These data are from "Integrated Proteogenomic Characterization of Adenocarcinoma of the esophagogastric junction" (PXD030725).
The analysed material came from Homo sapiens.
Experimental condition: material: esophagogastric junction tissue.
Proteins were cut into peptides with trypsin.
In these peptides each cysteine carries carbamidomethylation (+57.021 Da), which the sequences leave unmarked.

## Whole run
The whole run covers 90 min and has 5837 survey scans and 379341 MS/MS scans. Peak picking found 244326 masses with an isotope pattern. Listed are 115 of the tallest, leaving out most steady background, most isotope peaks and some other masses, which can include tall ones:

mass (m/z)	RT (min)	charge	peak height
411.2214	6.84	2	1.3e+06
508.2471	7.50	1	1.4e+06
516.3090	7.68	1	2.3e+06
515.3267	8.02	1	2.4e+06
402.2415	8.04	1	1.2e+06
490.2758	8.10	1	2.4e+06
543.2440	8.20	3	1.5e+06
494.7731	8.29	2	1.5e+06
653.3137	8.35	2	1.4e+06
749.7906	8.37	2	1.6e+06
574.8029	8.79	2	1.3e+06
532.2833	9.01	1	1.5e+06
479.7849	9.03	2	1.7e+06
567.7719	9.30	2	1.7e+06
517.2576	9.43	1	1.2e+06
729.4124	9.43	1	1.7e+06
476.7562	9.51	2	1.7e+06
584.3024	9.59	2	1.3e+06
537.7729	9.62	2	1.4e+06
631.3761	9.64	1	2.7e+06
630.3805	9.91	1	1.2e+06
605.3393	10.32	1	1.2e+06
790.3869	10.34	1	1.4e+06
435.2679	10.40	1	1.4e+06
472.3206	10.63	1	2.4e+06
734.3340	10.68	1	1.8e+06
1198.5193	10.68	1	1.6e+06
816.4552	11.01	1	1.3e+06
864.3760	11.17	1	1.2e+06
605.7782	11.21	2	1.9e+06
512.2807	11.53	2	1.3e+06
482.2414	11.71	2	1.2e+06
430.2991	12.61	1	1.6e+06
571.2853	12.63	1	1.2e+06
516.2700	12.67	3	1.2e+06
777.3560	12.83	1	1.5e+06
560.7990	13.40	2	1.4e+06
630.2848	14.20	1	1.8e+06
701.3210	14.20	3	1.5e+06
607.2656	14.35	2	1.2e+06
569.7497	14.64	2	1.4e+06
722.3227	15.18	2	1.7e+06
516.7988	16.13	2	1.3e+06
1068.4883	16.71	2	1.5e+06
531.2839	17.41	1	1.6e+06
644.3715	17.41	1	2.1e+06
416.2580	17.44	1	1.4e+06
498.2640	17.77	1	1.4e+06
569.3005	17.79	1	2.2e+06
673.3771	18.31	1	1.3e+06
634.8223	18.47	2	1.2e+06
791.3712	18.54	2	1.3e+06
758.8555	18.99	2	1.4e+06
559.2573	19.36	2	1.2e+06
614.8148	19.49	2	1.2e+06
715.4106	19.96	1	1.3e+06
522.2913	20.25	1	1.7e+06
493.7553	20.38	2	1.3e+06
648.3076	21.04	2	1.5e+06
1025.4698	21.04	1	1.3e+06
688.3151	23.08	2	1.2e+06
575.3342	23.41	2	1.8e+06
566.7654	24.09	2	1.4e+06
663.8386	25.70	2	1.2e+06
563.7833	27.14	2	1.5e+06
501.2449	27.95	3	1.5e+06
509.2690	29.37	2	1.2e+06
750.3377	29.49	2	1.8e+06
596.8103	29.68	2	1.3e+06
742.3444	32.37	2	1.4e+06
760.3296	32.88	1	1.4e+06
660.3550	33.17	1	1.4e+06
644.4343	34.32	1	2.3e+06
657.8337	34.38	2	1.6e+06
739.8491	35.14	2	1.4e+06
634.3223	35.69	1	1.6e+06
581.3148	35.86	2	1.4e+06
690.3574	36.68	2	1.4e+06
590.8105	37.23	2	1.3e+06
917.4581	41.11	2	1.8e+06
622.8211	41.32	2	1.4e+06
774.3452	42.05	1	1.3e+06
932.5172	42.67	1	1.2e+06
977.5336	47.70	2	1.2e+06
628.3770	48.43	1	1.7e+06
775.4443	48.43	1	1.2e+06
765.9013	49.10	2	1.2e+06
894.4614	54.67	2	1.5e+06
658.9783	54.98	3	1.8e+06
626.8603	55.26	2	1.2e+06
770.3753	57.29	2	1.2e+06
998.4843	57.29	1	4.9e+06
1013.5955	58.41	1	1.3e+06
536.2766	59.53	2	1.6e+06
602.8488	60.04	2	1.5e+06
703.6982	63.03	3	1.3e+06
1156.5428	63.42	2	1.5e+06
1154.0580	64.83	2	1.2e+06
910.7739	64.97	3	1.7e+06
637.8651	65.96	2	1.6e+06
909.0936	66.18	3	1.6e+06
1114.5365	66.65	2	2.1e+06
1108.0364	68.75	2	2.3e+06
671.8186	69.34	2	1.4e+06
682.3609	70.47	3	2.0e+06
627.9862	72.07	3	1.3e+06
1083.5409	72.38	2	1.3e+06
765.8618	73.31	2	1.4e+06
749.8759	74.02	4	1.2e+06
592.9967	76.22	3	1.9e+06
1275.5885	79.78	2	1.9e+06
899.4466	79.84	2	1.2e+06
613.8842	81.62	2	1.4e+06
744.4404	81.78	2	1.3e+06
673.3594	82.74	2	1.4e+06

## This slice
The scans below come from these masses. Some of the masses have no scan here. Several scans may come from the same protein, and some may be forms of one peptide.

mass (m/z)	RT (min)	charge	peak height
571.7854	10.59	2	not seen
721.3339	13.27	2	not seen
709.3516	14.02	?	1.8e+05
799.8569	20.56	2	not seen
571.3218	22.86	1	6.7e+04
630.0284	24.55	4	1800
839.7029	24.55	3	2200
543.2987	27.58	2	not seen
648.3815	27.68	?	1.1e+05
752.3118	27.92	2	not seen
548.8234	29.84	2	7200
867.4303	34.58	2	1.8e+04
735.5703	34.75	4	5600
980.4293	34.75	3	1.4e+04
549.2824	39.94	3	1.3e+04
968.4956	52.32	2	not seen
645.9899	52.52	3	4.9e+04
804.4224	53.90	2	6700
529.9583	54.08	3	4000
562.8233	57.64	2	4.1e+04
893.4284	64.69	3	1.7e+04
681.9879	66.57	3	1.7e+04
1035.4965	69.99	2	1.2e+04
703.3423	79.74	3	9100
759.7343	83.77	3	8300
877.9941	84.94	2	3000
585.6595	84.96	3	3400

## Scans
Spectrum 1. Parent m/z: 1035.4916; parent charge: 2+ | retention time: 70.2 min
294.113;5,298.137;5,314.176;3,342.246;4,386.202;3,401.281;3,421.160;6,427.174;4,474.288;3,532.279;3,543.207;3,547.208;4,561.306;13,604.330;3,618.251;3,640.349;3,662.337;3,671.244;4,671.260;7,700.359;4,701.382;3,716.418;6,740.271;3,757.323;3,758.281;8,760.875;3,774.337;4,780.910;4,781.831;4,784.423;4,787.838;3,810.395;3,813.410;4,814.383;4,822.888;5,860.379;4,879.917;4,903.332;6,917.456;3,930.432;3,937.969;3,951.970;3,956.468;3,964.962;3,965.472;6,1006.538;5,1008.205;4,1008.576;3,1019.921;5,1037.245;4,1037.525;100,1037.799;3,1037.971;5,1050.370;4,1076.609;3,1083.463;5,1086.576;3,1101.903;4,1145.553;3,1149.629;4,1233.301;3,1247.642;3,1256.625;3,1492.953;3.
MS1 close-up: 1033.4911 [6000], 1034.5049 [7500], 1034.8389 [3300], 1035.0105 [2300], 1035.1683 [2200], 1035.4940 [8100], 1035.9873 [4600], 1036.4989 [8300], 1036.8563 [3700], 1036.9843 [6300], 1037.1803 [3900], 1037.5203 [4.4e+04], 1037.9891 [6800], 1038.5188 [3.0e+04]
Likeliest peptide: [Delta:H(2)C(2)]-DGIDDESYEAIFKPVMSK, probability 0.40
Ion assignments:
m/z 427.174: b4
m/z 561.306: y5
m/z 671.260: b6
m/z 700.359: y12++
m/z 740.271: b7-H2O
m/z 758.281: b7
m/z 813.410: y14-H2O++
m/z 879.917: y15++
m/z 903.332: b8-H2O
m/z 956.468: y17-NH3++
m/z 964.962: y17++
m/z 965.472: y17++ 13C
m/z 1050.370: b9
m/z 1149.629: y10

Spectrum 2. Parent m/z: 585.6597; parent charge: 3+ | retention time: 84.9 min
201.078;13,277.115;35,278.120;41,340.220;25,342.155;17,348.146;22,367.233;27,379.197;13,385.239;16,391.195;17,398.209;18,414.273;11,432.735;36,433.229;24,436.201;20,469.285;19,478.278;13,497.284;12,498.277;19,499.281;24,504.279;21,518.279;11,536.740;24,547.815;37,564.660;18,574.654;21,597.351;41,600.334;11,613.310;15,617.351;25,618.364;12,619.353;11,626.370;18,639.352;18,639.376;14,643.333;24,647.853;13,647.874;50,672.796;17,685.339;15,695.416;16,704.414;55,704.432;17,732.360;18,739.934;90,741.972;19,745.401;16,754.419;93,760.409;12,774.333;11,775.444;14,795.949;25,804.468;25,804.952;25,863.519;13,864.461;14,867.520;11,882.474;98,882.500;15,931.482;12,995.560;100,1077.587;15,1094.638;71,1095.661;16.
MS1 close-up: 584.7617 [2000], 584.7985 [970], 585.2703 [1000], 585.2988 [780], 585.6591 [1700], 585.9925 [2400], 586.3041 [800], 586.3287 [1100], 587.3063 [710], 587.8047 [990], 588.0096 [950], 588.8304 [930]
Likeliest peptide: FEALTVVIQHLLSER, probability 0.99
Ion assignments:
m/z 277.115: b2
m/z 391.195: y3
m/z 432.735: y7-H2O++
m/z 433.229: y7-NH3++
m/z 478.278: int(VIQH)
m/z 498.277: y8++
m/z 504.279: y4
m/z 547.815: y9++
m/z 597.351: y10++
m/z 600.334: y5-NH3
m/z 617.351: y5
m/z 626.370: b11++
m/z 639.376: y11-NH3++
m/z 643.333: b6-H2O
m/z 647.874: y11++
m/z 695.416: y12-H2O++
m/z 704.414: y12++
m/z 739.934: y13++
m/z 754.419: y6
m/z 760.409: b7
m/z 795.949: y14-NH3++
m/z 804.468: y14++
m/z 864.461: y7-H2O
m/z 882.474: y7
m/z 995.560: y8
m/z 1077.587: y9-NH3
m/z 1094.638: y9

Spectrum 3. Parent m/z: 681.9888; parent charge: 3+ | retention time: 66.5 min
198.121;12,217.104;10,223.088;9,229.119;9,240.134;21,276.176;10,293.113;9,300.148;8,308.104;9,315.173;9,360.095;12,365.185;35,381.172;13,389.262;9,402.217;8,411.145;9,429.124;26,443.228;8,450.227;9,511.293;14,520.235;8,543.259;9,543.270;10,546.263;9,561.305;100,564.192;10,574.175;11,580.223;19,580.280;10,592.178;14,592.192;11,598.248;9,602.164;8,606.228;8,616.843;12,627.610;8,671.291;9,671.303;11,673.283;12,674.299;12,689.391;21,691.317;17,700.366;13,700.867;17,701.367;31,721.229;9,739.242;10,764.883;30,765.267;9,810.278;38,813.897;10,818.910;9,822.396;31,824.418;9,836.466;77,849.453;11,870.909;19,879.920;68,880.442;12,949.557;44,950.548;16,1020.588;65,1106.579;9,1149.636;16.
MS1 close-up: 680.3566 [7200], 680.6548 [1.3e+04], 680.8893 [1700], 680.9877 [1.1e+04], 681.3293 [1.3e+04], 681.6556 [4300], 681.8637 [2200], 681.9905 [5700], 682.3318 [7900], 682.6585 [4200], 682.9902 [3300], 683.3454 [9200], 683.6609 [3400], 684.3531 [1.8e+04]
Likeliest peptide: DGIDDESYEAIFKPVMSK, probability 0.99
Ion assignments:
m/z 229.119: int(ID)
m/z 293.113: int(YE)
m/z 365.185: y3
m/z 561.305: y5
m/z 689.391: y6
m/z 700.366: y12++
m/z 700.867: y12++ 13C
m/z 764.883: y13++
m/z 813.897: y14-NH3++
m/z 822.396: y14++
m/z 836.466: y7
m/z 870.909: y15-H2O++
m/z 879.920: y15++
m/z 949.557: y8
m/z 1020.588: y9
m/z 1149.636: y10

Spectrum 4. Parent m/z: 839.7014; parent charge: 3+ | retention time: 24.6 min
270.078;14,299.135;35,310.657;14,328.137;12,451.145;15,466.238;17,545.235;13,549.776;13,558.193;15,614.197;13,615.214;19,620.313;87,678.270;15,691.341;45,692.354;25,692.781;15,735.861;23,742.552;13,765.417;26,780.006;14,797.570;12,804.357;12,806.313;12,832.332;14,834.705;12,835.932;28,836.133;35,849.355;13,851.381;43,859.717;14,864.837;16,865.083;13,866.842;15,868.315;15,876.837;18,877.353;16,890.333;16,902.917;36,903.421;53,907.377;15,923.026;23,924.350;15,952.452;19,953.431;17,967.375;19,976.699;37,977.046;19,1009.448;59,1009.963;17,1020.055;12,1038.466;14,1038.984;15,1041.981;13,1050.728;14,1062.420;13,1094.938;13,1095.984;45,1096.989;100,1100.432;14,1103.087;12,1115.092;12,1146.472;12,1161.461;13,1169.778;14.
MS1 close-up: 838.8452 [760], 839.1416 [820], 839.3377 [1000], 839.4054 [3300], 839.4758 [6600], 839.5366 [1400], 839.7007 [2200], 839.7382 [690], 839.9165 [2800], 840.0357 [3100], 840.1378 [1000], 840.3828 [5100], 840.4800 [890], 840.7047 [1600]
Likeliest peptide: YYDGDVGNYYYGQGHPMKPHR, probability 0.90
Ion assignments:
m/z 299.135: a2
m/z 614.197: b5
m/z 735.861: y12++
m/z 765.417: y6
m/z 876.837: b15++
m/z 902.917: y15++
m/z 903.421: y15++ 13C
m/z 952.452: y16++
m/z 1009.963: y17++
m/z 1038.466: y18++
m/z 1094.938: b19-NH3++
m/z 1095.984: y19++

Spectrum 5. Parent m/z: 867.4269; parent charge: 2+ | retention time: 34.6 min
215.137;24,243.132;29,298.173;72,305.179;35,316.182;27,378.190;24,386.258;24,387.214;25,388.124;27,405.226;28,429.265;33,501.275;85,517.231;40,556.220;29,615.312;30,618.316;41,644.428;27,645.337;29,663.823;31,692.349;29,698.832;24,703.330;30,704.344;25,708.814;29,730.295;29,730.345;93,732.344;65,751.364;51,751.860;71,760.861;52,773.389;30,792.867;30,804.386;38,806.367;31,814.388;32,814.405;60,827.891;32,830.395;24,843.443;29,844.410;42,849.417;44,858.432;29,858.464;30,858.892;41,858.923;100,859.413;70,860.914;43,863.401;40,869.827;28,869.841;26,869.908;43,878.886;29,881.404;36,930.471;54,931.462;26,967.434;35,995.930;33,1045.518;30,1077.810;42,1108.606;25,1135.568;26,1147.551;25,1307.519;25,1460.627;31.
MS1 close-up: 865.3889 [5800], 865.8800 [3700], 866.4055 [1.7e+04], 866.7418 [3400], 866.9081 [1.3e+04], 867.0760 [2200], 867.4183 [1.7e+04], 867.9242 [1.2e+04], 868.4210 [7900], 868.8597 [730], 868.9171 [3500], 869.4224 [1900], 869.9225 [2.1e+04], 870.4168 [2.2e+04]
Likeliest peptide: LTTLCNTSLDNPTQR, probability 0.99
Ion assignments:
m/z 215.137: b2
m/z 298.173: b3-H2O
m/z 316.182: b3
m/z 429.265: b4
m/z 501.275: y4
m/z 615.312: y5
m/z 703.330: b6
m/z 730.345: y6
m/z 751.364: y13-H2O++
m/z 751.860: y13-NH3++
m/z 804.386: b7
m/z 843.443: y7
m/z 858.432: prec-H2O++
m/z 858.923: prec-NH3++
m/z 930.471: y8

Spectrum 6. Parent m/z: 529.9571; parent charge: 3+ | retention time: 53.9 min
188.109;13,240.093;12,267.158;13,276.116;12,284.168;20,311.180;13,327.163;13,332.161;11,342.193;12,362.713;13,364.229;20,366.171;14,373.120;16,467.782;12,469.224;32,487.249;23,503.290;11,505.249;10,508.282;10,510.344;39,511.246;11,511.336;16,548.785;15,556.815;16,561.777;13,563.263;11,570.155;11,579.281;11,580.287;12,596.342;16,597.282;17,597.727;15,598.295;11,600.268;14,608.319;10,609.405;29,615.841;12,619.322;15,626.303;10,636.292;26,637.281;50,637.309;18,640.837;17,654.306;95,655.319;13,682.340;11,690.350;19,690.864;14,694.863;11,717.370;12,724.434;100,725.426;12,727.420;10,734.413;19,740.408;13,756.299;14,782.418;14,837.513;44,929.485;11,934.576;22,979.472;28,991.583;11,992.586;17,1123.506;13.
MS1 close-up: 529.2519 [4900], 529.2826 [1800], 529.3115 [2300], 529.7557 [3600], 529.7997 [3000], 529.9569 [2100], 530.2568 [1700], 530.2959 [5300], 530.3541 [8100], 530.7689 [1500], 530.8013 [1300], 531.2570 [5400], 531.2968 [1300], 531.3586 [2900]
Likeliest peptide: PIEEQGPLDVIIHK, probability 0.99
Ion assignments:
m/z 284.168: y2
m/z 362.713: y6++
m/z 364.229: int(IIH)
m/z 467.782: y8++
m/z 469.224: b4
m/z 510.344: y4
m/z 579.281: b5-H2O
m/z 597.282: b5
m/z 609.405: y5
m/z 615.841: y11-H2O++
m/z 636.292: b6-H2O
m/z 637.281: b6-NH3
m/z 654.306: b6
m/z 724.434: y6
m/z 837.513: y7
m/z 934.576: y8
m/z 979.472: b9
m/z 991.583: y9

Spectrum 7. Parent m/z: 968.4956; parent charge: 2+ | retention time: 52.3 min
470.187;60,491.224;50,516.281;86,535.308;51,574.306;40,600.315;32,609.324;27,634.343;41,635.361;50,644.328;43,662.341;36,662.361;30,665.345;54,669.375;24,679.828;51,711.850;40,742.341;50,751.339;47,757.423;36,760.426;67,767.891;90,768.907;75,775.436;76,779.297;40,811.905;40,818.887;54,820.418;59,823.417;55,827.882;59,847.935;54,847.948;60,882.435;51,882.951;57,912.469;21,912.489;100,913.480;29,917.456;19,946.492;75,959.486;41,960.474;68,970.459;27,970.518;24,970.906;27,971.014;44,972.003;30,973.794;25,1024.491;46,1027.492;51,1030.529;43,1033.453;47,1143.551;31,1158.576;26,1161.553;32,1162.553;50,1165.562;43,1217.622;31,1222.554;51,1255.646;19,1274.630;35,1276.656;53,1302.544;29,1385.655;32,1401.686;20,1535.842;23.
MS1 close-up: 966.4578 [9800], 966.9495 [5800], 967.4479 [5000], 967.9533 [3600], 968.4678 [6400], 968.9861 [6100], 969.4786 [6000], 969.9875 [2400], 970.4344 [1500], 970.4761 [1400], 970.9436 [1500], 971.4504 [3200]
Likeliest peptide: TAAGTLFIHLCSESTTVK, probability 0.90
Ion assignments:
m/z 535.308: y5
m/z 644.328: b7-H2O
m/z 662.341: b7
m/z 757.423: b8-H2O
m/z 767.891: y13++
m/z 775.436: b8
m/z 882.435: y16++
m/z 912.489: b9
m/z 959.486: prec-H2O++
m/z 1024.491: y9
m/z 1143.551: y10-H2O
m/z 1161.553: y10
m/z 1274.630: y11
m/z 1401.686: b13

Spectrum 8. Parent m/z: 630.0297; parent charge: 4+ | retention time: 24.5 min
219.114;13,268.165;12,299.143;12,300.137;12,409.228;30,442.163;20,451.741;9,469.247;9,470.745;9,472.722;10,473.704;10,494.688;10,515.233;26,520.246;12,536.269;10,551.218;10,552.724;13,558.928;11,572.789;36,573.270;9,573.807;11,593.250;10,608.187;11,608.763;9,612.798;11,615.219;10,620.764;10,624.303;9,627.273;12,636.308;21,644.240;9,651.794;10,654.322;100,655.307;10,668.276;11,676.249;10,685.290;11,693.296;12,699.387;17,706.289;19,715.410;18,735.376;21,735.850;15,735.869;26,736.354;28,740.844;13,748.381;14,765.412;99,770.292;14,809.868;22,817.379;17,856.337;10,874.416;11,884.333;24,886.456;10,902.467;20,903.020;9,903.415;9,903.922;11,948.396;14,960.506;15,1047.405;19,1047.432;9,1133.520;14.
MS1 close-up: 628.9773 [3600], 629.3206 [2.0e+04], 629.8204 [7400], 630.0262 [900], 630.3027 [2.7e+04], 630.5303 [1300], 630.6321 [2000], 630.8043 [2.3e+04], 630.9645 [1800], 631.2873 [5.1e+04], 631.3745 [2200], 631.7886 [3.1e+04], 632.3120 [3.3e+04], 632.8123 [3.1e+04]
Likeliest peptide: YYDGDVGNYYYGQGHPMKPHR, probability 0.90
Ion assignments:
m/z 299.143: a2
m/z 409.228: y3
m/z 442.163: b3
m/z 451.741: y7++
m/z 572.789: y10++
m/z 654.322: y11++
m/z 735.850: y12++
m/z 748.381: y6-NH3
m/z 765.412: y6
m/z 770.292: b7
m/z 817.379: y13++
m/z 856.337: a8
m/z 874.416: y14++
m/z 884.333: b8
m/z 902.467: y7
m/z 1047.405: b9

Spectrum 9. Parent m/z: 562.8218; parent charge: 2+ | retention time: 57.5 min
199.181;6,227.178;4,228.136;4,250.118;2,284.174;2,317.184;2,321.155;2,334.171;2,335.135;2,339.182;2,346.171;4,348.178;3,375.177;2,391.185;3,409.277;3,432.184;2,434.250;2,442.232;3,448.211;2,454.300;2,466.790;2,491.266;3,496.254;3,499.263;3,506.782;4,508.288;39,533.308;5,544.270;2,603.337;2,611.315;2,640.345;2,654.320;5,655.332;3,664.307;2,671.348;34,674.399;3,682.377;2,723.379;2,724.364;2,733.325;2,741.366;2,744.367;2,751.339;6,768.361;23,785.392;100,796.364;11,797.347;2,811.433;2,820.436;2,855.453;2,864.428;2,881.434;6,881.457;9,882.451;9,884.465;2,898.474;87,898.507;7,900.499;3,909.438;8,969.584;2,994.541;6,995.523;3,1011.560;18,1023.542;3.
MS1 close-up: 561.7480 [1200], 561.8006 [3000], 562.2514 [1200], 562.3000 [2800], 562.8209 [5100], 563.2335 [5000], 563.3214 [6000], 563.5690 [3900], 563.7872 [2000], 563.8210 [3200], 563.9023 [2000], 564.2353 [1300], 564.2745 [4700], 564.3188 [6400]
Likeliest peptide: LLLNYGLYR, probability 0.99
Ion assignments:
m/z 199.181: a2
m/z 227.178: b2
m/z 228.136: int(LN)
m/z 321.155: y2-NH3
m/z 335.135: int(NYG)
m/z 454.300: b4
m/z 491.266: y4-NH3
m/z 508.288: y4
m/z 654.320: y5-NH3
m/z 671.348: y5
m/z 674.399: b6
m/z 768.361: y6-NH3
m/z 785.392: y6
m/z 881.457: y7-NH3
m/z 898.474: y7
m/z 994.541: y8-NH3
m/z 1011.560: y8

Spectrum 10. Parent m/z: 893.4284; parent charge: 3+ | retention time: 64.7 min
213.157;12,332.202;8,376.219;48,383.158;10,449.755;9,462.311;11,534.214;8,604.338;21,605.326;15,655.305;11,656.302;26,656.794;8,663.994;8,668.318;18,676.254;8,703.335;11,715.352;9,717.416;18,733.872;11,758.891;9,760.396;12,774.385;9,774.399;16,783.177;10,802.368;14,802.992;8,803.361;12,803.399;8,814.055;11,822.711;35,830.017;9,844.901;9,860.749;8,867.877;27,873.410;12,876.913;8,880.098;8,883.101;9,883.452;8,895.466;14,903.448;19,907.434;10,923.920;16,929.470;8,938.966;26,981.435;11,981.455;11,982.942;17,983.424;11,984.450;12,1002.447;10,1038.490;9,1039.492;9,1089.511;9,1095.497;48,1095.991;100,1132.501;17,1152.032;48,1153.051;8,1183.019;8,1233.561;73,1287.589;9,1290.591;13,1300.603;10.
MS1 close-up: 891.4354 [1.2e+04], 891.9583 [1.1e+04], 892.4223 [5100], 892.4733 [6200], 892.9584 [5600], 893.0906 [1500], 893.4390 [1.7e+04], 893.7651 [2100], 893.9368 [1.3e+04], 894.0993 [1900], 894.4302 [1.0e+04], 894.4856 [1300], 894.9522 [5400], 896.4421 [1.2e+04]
Likeliest peptide: VLYIDIDIHHGDGVEEAFYTTDR, probability 0.99
Ion assignments:
m/z 213.157: b2
m/z 376.219: b3
m/z 604.338: b5
m/z 655.305: y5
m/z 717.416: b6
m/z 774.399: b14++
m/z 802.368: y6
m/z 822.711: y21+++
m/z 873.410: y7
m/z 903.448: b16++
m/z 923.920: y16++
m/z 938.966: b17++
m/z 981.435: y17++
m/z 984.450: y8-H2O
m/z 1002.447: y8
m/z 1095.497: y19++
m/z 1095.991: y19++ 13C
m/z 1152.032: y20++
m/z 1233.561: y21++
m/z 1287.589: y11

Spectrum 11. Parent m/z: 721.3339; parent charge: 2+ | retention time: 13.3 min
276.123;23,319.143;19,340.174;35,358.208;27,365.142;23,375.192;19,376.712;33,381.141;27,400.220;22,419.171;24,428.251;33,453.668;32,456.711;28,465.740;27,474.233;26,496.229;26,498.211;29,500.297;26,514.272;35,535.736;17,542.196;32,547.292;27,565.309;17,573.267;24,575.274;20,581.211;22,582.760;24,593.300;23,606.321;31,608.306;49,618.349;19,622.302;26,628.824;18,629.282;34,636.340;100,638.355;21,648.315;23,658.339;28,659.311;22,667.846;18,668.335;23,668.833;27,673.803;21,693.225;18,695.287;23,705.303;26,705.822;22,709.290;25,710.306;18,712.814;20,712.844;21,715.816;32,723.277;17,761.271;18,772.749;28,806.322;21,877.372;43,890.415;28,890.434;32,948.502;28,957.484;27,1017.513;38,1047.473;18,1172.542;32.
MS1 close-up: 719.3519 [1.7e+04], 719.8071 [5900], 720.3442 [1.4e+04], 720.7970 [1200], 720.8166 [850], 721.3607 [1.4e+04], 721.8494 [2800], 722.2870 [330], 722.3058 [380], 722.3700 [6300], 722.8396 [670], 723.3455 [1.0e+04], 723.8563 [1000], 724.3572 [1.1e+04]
Likeliest peptide: VLHSQAPQSSMQE, probability 0.55
Ion assignments:
m/z 276.123: y2
m/z 465.740: b9-H2O++
m/z 547.292: b5-H2O
m/z 565.309: b5
m/z 575.274: b11-NH3++
m/z 636.340: b6
m/z 709.290: y6
m/z 712.814: prec-NH3++
m/z 806.322: y7
m/z 877.372: y8
m/z 948.502: b9
m/z 1017.513: b10-H2O

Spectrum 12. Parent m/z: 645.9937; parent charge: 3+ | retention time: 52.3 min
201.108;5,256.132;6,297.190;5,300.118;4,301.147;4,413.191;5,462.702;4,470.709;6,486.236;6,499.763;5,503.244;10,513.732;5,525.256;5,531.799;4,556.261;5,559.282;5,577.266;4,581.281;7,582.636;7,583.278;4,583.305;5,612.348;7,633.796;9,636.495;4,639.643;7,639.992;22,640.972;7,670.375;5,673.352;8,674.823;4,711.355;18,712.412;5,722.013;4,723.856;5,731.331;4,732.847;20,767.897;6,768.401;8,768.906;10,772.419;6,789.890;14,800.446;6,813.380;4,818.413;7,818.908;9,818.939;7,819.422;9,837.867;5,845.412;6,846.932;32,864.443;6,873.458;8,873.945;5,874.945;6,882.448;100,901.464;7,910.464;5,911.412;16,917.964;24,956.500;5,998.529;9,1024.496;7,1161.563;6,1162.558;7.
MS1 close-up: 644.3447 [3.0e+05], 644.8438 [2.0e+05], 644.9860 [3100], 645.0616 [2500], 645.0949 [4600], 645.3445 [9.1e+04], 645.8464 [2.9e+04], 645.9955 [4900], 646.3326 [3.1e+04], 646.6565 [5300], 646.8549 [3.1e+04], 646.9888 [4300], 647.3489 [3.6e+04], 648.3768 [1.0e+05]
Same neutral mass as scan 7, in a different charge state and at about the same time. Shared peaks include scan 7's y9, y10, y13++ and y16++.
Likeliest peptide: TAAGTLFIHLCSESTTVK, probability 0.99
Ion assignments:
m/z 301.147: b4
m/z 581.281: y10++
m/z 639.992: prec-H2O+++
m/z 711.355: y12++
m/z 767.897: y13++
m/z 768.401: y13++ 13C
m/z 768.906: y13++ 13C2
m/z 818.413: y14++
m/z 818.908: y14++ 13C
m/z 846.932: y15++
m/z 873.458: y16-H2O++
m/z 873.945: y16-NH3++
m/z 882.448: y16++
m/z 911.412: y8
m/z 917.964: y17++
m/z 1024.496: y9
m/z 1161.563: y10
m/z 1162.558: y10 13C

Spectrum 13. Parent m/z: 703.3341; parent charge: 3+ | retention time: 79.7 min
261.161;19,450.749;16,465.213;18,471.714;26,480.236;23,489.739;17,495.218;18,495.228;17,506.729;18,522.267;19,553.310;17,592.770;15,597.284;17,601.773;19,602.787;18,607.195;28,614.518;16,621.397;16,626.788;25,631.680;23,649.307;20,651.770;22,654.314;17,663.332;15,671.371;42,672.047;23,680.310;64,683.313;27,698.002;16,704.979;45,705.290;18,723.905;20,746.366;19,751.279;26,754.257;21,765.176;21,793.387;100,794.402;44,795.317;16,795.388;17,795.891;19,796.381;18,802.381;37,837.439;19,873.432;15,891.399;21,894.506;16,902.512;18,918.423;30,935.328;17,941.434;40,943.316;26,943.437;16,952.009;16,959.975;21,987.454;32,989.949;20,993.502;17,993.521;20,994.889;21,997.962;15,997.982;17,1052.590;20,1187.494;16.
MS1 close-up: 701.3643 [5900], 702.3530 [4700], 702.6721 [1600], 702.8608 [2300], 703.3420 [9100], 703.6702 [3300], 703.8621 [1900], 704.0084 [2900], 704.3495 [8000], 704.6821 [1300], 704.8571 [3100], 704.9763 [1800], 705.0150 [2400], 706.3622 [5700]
Likeliest peptide: LNYCHLWQSLIWTDMK, probability 0.90
Ion assignments:
m/z 592.770: b9-H2O++
m/z 601.773: b9++
m/z 649.307: b10-H2O++
m/z 680.310: y5
m/z 793.387: y6
m/z 987.454: b7
m/z 993.502: y8
m/z 997.962: y15++

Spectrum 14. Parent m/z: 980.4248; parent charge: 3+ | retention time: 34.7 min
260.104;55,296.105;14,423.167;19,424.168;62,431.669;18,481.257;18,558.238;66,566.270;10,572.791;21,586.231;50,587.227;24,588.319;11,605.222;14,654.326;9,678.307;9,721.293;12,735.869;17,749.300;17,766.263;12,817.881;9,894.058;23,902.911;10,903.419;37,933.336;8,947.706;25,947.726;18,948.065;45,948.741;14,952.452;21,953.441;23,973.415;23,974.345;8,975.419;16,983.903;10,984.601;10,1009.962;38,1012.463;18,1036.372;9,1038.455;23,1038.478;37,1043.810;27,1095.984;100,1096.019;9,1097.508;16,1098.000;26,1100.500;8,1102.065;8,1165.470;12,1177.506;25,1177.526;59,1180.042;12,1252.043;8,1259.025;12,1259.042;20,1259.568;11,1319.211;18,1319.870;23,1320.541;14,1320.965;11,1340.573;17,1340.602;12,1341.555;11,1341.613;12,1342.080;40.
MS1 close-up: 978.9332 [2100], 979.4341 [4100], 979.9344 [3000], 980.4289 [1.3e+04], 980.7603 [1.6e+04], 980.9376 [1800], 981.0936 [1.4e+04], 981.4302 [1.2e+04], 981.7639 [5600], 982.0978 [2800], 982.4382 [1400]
Relative to scan 4, this peptide measures about 422.17 Da heavier. Recurring here: scan 4's y12++, y15++, y16++, y17++, y18++ and y19++. Shifted by that mass: that scan's b5 to 1036.372 (b8 here).
Likeliest peptide: VCYYYDGDVGNYYYGQGHPMKPHR, probability 0.90
Ion assignments:
m/z 260.104: b2
m/z 423.167: b3
m/z 558.238: a4
m/z 572.791: y10++
m/z 586.231: b4
m/z 605.222: int(YYYD)
m/z 654.326: y11++
m/z 735.869: y12++
m/z 749.300: b5
m/z 894.058: y22+++
m/z 902.911: y15++
m/z 952.452: y16++
m/z 1009.962: y17++
m/z 1036.372: b8
m/z 1038.478: y18++
m/z 1095.984: y19++
m/z 1177.526: y20++
m/z 1259.042: y21++
m/z 1340.573: y22++

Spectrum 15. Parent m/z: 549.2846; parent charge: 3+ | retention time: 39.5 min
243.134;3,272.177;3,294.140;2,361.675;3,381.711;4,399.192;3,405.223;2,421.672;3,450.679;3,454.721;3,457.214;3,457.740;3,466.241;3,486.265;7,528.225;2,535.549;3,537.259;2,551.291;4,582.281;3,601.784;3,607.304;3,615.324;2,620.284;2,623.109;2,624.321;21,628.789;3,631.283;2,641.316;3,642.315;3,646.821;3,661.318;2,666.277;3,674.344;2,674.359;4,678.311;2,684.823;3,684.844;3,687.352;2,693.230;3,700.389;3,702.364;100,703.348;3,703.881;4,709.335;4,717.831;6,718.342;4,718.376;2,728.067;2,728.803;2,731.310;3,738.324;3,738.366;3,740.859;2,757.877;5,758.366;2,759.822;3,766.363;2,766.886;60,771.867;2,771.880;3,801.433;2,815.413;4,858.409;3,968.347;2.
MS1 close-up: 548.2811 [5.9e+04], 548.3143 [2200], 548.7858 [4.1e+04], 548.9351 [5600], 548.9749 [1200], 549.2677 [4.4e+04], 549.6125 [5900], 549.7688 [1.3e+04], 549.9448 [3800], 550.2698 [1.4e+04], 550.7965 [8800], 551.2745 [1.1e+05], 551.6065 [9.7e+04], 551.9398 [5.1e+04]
Likeliest peptide: IEGVFERPSDEVIR, probability 0.90
Ion assignments:
m/z 243.134: b2
m/z 486.265: y8++
m/z 528.225: int(PSDEV)
m/z 624.321: y10++
m/z 641.316: int(PSDEVI)
m/z 702.364: y12++
m/z 718.376: y6
m/z 757.877: y13-H2O++
m/z 758.366: y13-NH3++
m/z 766.886: y13++

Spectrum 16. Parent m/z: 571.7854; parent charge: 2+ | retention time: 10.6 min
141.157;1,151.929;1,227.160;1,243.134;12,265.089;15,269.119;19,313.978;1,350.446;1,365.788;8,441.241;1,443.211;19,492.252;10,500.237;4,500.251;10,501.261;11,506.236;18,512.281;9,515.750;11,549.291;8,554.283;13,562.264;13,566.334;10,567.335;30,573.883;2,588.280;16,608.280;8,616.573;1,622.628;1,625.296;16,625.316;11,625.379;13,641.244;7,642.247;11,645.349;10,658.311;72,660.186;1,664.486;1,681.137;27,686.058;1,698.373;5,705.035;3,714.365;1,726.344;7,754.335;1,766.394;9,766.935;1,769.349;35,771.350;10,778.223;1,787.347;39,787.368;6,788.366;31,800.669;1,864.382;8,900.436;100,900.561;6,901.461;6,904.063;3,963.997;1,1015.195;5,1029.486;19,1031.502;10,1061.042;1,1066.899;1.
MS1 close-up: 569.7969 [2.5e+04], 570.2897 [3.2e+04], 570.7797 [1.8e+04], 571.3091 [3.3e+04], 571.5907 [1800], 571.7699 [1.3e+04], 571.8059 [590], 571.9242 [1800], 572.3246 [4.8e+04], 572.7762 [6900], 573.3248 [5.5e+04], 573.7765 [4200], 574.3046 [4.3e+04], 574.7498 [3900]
Likeliest peptide: LEIEASHSEK, probability 0.98
Ion assignments:
m/z 243.134: b2
m/z 443.211: int(EIEA)
m/z 500.251: y4
m/z 506.236: y9-H2O++
m/z 625.316: b6-H2O
m/z 658.311: y6
m/z 769.349: y7-H2O
m/z 787.368: y7
m/z 900.436: y8
m/z 1029.486: y9

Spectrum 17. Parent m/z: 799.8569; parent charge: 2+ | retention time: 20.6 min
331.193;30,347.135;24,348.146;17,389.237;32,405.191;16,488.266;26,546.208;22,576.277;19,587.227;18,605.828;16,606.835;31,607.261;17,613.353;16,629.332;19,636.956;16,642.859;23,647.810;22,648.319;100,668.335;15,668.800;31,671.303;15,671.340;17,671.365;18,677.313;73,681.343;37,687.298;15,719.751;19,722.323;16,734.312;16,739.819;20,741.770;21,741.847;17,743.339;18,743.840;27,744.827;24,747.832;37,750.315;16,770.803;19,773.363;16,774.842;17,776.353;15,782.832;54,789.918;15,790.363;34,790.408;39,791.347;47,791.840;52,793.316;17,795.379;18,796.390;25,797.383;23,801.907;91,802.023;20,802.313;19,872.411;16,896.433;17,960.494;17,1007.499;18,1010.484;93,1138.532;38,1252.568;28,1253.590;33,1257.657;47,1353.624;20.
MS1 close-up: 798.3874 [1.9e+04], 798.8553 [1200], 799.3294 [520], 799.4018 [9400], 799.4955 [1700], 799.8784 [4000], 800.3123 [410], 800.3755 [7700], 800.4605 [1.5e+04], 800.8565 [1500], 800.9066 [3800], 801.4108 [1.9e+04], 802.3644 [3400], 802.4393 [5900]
Likeliest peptide: NMTNQNTNEYLEK, probability 0.99
Ion assignments:
m/z 347.135: b3
m/z 389.237: y3
m/z 668.800: y11-NH3++
m/z 677.313: y11++
m/z 681.343: y5
m/z 734.312: y12-NH3++
m/z 791.347: prec-NH3++
m/z 795.379: y6
m/z 896.433: y7
m/z 1010.484: y8
m/z 1138.532: y9
m/z 1252.568: y10
m/z 1353.624: y11

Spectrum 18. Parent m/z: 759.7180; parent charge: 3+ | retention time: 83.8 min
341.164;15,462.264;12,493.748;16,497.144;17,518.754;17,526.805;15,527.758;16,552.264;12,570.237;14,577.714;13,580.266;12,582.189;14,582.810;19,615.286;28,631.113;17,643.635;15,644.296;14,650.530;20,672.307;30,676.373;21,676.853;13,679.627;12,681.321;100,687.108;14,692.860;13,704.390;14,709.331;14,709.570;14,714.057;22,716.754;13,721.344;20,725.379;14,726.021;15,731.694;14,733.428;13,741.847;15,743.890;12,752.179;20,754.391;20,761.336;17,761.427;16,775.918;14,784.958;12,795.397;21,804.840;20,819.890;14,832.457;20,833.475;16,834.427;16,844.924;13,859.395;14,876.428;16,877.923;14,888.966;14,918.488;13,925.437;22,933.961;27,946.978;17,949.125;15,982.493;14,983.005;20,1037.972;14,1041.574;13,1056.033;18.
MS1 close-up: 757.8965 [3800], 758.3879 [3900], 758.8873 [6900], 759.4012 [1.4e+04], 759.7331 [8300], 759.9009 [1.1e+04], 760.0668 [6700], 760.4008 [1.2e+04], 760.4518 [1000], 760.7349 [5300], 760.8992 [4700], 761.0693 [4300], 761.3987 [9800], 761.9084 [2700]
Likeliest peptide: AEIVLLDHGLYQMLTEEFR, probability 0.90
Ion assignments:
m/z 341.164: y5++
m/z 580.266: y4
m/z 676.853: b12++
m/z 681.321: y5
m/z 819.890: y13++
m/z 876.428: y14++
m/z 925.437: y7
m/z 982.493: y16++

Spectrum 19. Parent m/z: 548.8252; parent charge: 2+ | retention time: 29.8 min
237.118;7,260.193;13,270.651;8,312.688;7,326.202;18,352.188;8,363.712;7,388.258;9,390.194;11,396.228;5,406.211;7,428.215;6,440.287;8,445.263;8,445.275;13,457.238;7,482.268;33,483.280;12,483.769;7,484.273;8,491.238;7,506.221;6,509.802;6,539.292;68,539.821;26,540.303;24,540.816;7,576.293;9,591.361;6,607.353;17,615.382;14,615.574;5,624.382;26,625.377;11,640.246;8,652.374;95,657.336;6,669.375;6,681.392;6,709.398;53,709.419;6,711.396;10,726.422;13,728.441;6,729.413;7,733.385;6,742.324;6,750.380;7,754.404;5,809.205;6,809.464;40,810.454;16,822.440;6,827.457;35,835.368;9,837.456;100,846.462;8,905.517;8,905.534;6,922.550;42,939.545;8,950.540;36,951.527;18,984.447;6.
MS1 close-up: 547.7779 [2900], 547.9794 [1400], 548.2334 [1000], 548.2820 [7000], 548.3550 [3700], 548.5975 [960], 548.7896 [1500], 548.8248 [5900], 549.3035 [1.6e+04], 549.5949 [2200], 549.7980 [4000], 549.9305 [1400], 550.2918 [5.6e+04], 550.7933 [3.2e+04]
Likeliest peptide: RLPDGIGQLK, probability 0.99
Ion assignments:
m/z 260.193: y2
m/z 388.258: y3
m/z 445.275: y4
m/z 482.268: b4
m/z 539.292: b5
m/z 539.821: prec-H2O++
m/z 615.382: y6
m/z 624.382: a6
m/z 652.374: b6
m/z 709.398: b7
m/z 809.464: a8
m/z 827.457: y8
m/z 837.456: b8
m/z 922.550: a9
m/z 950.540: b9

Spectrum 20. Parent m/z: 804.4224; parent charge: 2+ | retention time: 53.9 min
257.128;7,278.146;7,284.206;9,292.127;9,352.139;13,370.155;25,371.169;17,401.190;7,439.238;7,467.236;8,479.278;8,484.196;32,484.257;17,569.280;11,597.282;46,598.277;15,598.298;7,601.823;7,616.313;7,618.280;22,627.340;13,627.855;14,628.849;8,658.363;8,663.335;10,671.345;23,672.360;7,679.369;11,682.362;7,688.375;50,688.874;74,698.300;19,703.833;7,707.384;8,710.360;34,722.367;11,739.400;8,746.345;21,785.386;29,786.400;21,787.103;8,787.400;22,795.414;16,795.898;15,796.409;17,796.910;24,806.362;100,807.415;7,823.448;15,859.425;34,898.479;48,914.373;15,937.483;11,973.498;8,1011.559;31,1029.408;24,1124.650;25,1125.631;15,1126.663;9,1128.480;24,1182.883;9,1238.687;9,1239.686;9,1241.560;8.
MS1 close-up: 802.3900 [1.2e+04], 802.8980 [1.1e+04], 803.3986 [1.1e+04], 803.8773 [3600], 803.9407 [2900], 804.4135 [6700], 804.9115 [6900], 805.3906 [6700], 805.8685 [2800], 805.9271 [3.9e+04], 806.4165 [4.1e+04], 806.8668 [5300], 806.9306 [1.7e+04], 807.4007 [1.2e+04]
Against scan 9, the neutral mass is about 483.20 Da heavier. The peaks in common include scan 9's y5, y6, y7 and y8. Moved by the same mass: that scan's b4 to 937.483 (b8 here).
Likeliest peptide: MTHNLLLNYGLYR, probability 0.99
Ion assignments:
m/z 352.139: b3-H2O
m/z 370.155: b3
m/z 484.196: b4
m/z 597.282: b5
m/z 671.345: y5
m/z 688.375: y11++
m/z 688.874: y11++ 13C
m/z 710.360: b6
m/z 785.386: y6
m/z 795.414: prec-H2O++
m/z 795.898: prec-NH3++
m/z 823.448: b7
m/z 898.479: y7
m/z 937.483: b8
m/z 1011.559: y8
m/z 1124.650: y9
m/z 1238.687: y10
m/z 1239.686: y10 13C

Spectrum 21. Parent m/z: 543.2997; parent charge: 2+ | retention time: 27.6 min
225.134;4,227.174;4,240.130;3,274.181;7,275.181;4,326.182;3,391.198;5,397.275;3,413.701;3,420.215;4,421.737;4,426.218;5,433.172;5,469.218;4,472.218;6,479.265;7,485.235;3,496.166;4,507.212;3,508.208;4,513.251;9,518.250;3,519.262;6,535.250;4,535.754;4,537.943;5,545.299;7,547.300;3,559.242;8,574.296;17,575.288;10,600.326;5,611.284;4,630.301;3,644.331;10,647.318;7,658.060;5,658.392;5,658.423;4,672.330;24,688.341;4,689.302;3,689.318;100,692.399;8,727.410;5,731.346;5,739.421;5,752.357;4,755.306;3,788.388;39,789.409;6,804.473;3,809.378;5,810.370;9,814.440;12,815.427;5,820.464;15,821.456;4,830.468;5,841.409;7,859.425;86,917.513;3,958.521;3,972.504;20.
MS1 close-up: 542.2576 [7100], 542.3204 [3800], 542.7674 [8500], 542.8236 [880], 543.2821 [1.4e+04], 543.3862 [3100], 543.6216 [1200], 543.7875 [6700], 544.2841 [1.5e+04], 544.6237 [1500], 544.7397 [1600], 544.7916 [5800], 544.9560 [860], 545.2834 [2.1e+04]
Likeliest peptide: ILAVN[Deamidated]GQDVR, probability 0.99
Ion assignments:
m/z 227.174: b2
m/z 397.275: b4
m/z 574.296: y5
m/z 689.318: y6
m/z 788.388: y7
m/z 841.409: y8-H2O
m/z 859.425: y8
m/z 972.504: y9

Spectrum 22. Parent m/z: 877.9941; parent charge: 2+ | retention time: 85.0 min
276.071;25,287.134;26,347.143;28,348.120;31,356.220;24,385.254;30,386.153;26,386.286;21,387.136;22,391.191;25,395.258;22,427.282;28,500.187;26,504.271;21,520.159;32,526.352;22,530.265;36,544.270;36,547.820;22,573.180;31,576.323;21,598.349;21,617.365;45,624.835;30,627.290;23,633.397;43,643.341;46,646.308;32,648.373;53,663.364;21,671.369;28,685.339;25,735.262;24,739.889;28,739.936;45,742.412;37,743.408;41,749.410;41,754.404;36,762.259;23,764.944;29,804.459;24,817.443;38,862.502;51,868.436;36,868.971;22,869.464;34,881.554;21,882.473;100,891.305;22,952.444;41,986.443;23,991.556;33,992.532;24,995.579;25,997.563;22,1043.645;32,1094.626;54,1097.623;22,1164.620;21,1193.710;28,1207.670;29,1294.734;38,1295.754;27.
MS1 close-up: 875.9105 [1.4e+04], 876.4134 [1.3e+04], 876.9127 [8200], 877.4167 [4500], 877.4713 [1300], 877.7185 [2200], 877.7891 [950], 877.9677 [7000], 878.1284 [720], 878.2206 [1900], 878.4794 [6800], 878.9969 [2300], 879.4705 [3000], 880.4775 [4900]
Same neutral mass as scan 2, in a different charge state and at about the same time. Shared peaks include that scan's y4, y5, y7, y8, y9, y9++, y13++ and y14++.
Likeliest peptide: FEALTVVIQHLLSER, probability 0.99
Ion assignments:
m/z 287.134: y2-NH3
m/z 391.191: y3
m/z 504.271: y4
m/z 544.270: b5-H2O
m/z 547.820: y9++
m/z 617.365: y5
m/z 643.341: b6-H2O
m/z 739.936: y13++
m/z 742.412: b7-H2O
m/z 804.459: y14++
m/z 869.464: prec-NH3++
m/z 882.473: y7
m/z 995.579: y8
m/z 1094.626: y9
m/z 1193.710: y10
m/z 1294.734: y11

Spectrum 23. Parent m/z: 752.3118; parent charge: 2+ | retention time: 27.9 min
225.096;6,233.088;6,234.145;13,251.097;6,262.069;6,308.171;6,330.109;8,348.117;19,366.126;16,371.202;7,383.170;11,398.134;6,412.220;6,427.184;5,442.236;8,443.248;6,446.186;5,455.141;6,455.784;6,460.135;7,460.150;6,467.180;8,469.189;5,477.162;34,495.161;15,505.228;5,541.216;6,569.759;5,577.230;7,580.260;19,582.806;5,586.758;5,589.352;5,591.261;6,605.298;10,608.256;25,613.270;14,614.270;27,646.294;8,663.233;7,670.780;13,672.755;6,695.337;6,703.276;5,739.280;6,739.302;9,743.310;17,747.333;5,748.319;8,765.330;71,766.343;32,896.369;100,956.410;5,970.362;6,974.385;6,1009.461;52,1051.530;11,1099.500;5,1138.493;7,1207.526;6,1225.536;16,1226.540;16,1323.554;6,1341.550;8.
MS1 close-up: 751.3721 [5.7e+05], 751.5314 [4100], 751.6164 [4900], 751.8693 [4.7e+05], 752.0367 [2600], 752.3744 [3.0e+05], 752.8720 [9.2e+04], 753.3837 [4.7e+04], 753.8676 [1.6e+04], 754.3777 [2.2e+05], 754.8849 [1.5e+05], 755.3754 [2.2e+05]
Likeliest peptide: YDSELMCYAHSK, probability 0.99
Ion assignments:
m/z 225.096: int(HS)
m/z 234.145: y2
m/z 348.117: b3-H2O
m/z 366.126: b3
m/z 371.202: y3
m/z 383.170: y6++
m/z 442.236: y4
m/z 455.141: int(MCY)
m/z 477.162: b4-H2O
m/z 505.228: y8++
m/z 569.759: y9++
m/z 580.260: a5
m/z 605.298: y5
m/z 608.256: b5
m/z 613.270: y10++
m/z 670.780: y11++
m/z 739.302: b6
m/z 743.310: prec-H2O++
m/z 747.333: y6-H2O
m/z 748.319: y6-NH3
m/z 765.330: y6
m/z 896.369: y7
m/z 1009.461: y8
m/z 1138.493: y9
m/z 1207.526: y10-H2O
m/z 1225.536: y10
m/z 1226.540: y10 13C
m/z 1323.554: y11-NH3

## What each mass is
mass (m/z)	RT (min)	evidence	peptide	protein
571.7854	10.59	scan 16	LEIEASHSEK	MTUS1
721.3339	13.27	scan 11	VLHSQAPQSSMQE (uncertain)	ADCK1, if the peptide is right
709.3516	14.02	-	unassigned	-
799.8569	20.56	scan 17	NMTNQNTNEYLEK	HDAC1
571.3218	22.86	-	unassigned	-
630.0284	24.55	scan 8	YYDGDVGNYYYGQGHPMKPHR	HDAC1
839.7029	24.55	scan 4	YYDGDVGNYYYGQGHPMKPHR	HDAC1
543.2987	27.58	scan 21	ILAVN[Deamidated]GQDVR	SCRIB
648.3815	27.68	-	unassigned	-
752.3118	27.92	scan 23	YDSELMCYAHSK	CTBS
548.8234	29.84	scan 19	RLPDGIGQLK	SCRIB
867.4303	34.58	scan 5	LTTLCNTSLDNPTQR	ATPAF2
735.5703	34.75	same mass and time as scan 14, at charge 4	VCYYYDGDVGNYYYGQGHPMKPHR	HDAC1
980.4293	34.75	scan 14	VCYYYDGDVGNYYYGQGHPMKPHR	HDAC1
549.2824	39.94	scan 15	IEGVFERPSDEVIR	ITPK1
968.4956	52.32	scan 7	TAAGTLFIHLCSESTTVK	ATPAF2
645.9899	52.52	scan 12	TAAGTLFIHLCSESTTVK	ATPAF2
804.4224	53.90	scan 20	MTHNLLLNYGLYR	HDAC1 (or a close relative)
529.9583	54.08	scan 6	PIEEQGPLDVIIHK	ITPK1
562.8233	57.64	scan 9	LLLNYGLYR	HDAC1 (or a close relative)
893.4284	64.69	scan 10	VLYIDIDIHHGDGVEEAFYTTDR	HDAC1 (or a close relative)
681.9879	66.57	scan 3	DGIDDESYEAIFKPVMSK	HDAC1
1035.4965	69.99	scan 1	[Delta:H(2)C(2)]-DGIDDESYEAIFKPVMSK (only a guess)	HDAC1, if the peptide is right
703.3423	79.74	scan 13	LNYCHLWQSLIWTDMK	ADCK1
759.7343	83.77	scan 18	AEIVLLDHGLYQMLTEEFR	ADCK1
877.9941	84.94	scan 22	FEALTVVIQHLLSER	MTUS1
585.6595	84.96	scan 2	FEALTVVIQHLLSER	MTUS1

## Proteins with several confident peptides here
- Scans 2, 16 and 22: 2 peptides of Microtubule-associated tumor suppressor 1 (MTUS1, Q9ULD2). These scans cover residues 933-947 and 1049-1058 of its 1270 residues.
- Scans 3, 4, 8, 9, 10, 14, 17 and 20: 7 peptides of Histone deacetylase 1 (HDAC1, Q13547). These scans cover residues 11-34, 37-49, 170-192, 230-247 and 349-361 of its 482 residues. 3 of the peptides could also come from a close relative. Scan 1 may belong here too.
- Scans 5, 7 and 12: 2 peptides of ATP synthase mitochondrial F1 complex assembly factor 2 (ATPAF2, Q8N5M1). These scans cover residues 108-122 and 266-283 of its 289 residues.
- Scans 6 and 15: 2 peptides of Inositol-tetrakisphosphate 1-kinase (ITPK1, Q13572). These scans cover residues 46-59 and 250-263 of its 414 residues.
- Scans 13 and 18: 2 peptides of AarF domain-containing protein kinase 1 (ADCK1, Q86TW2). These scans cover residues 332-366 of its 530 residues. Scan 11 may belong here too.
- Scans 19 and 21: 2 peptides of Protein scribble homolog (SCRIB, Q14160). These scans cover residues 257-266 and 1058-1067 of its 1655 residues.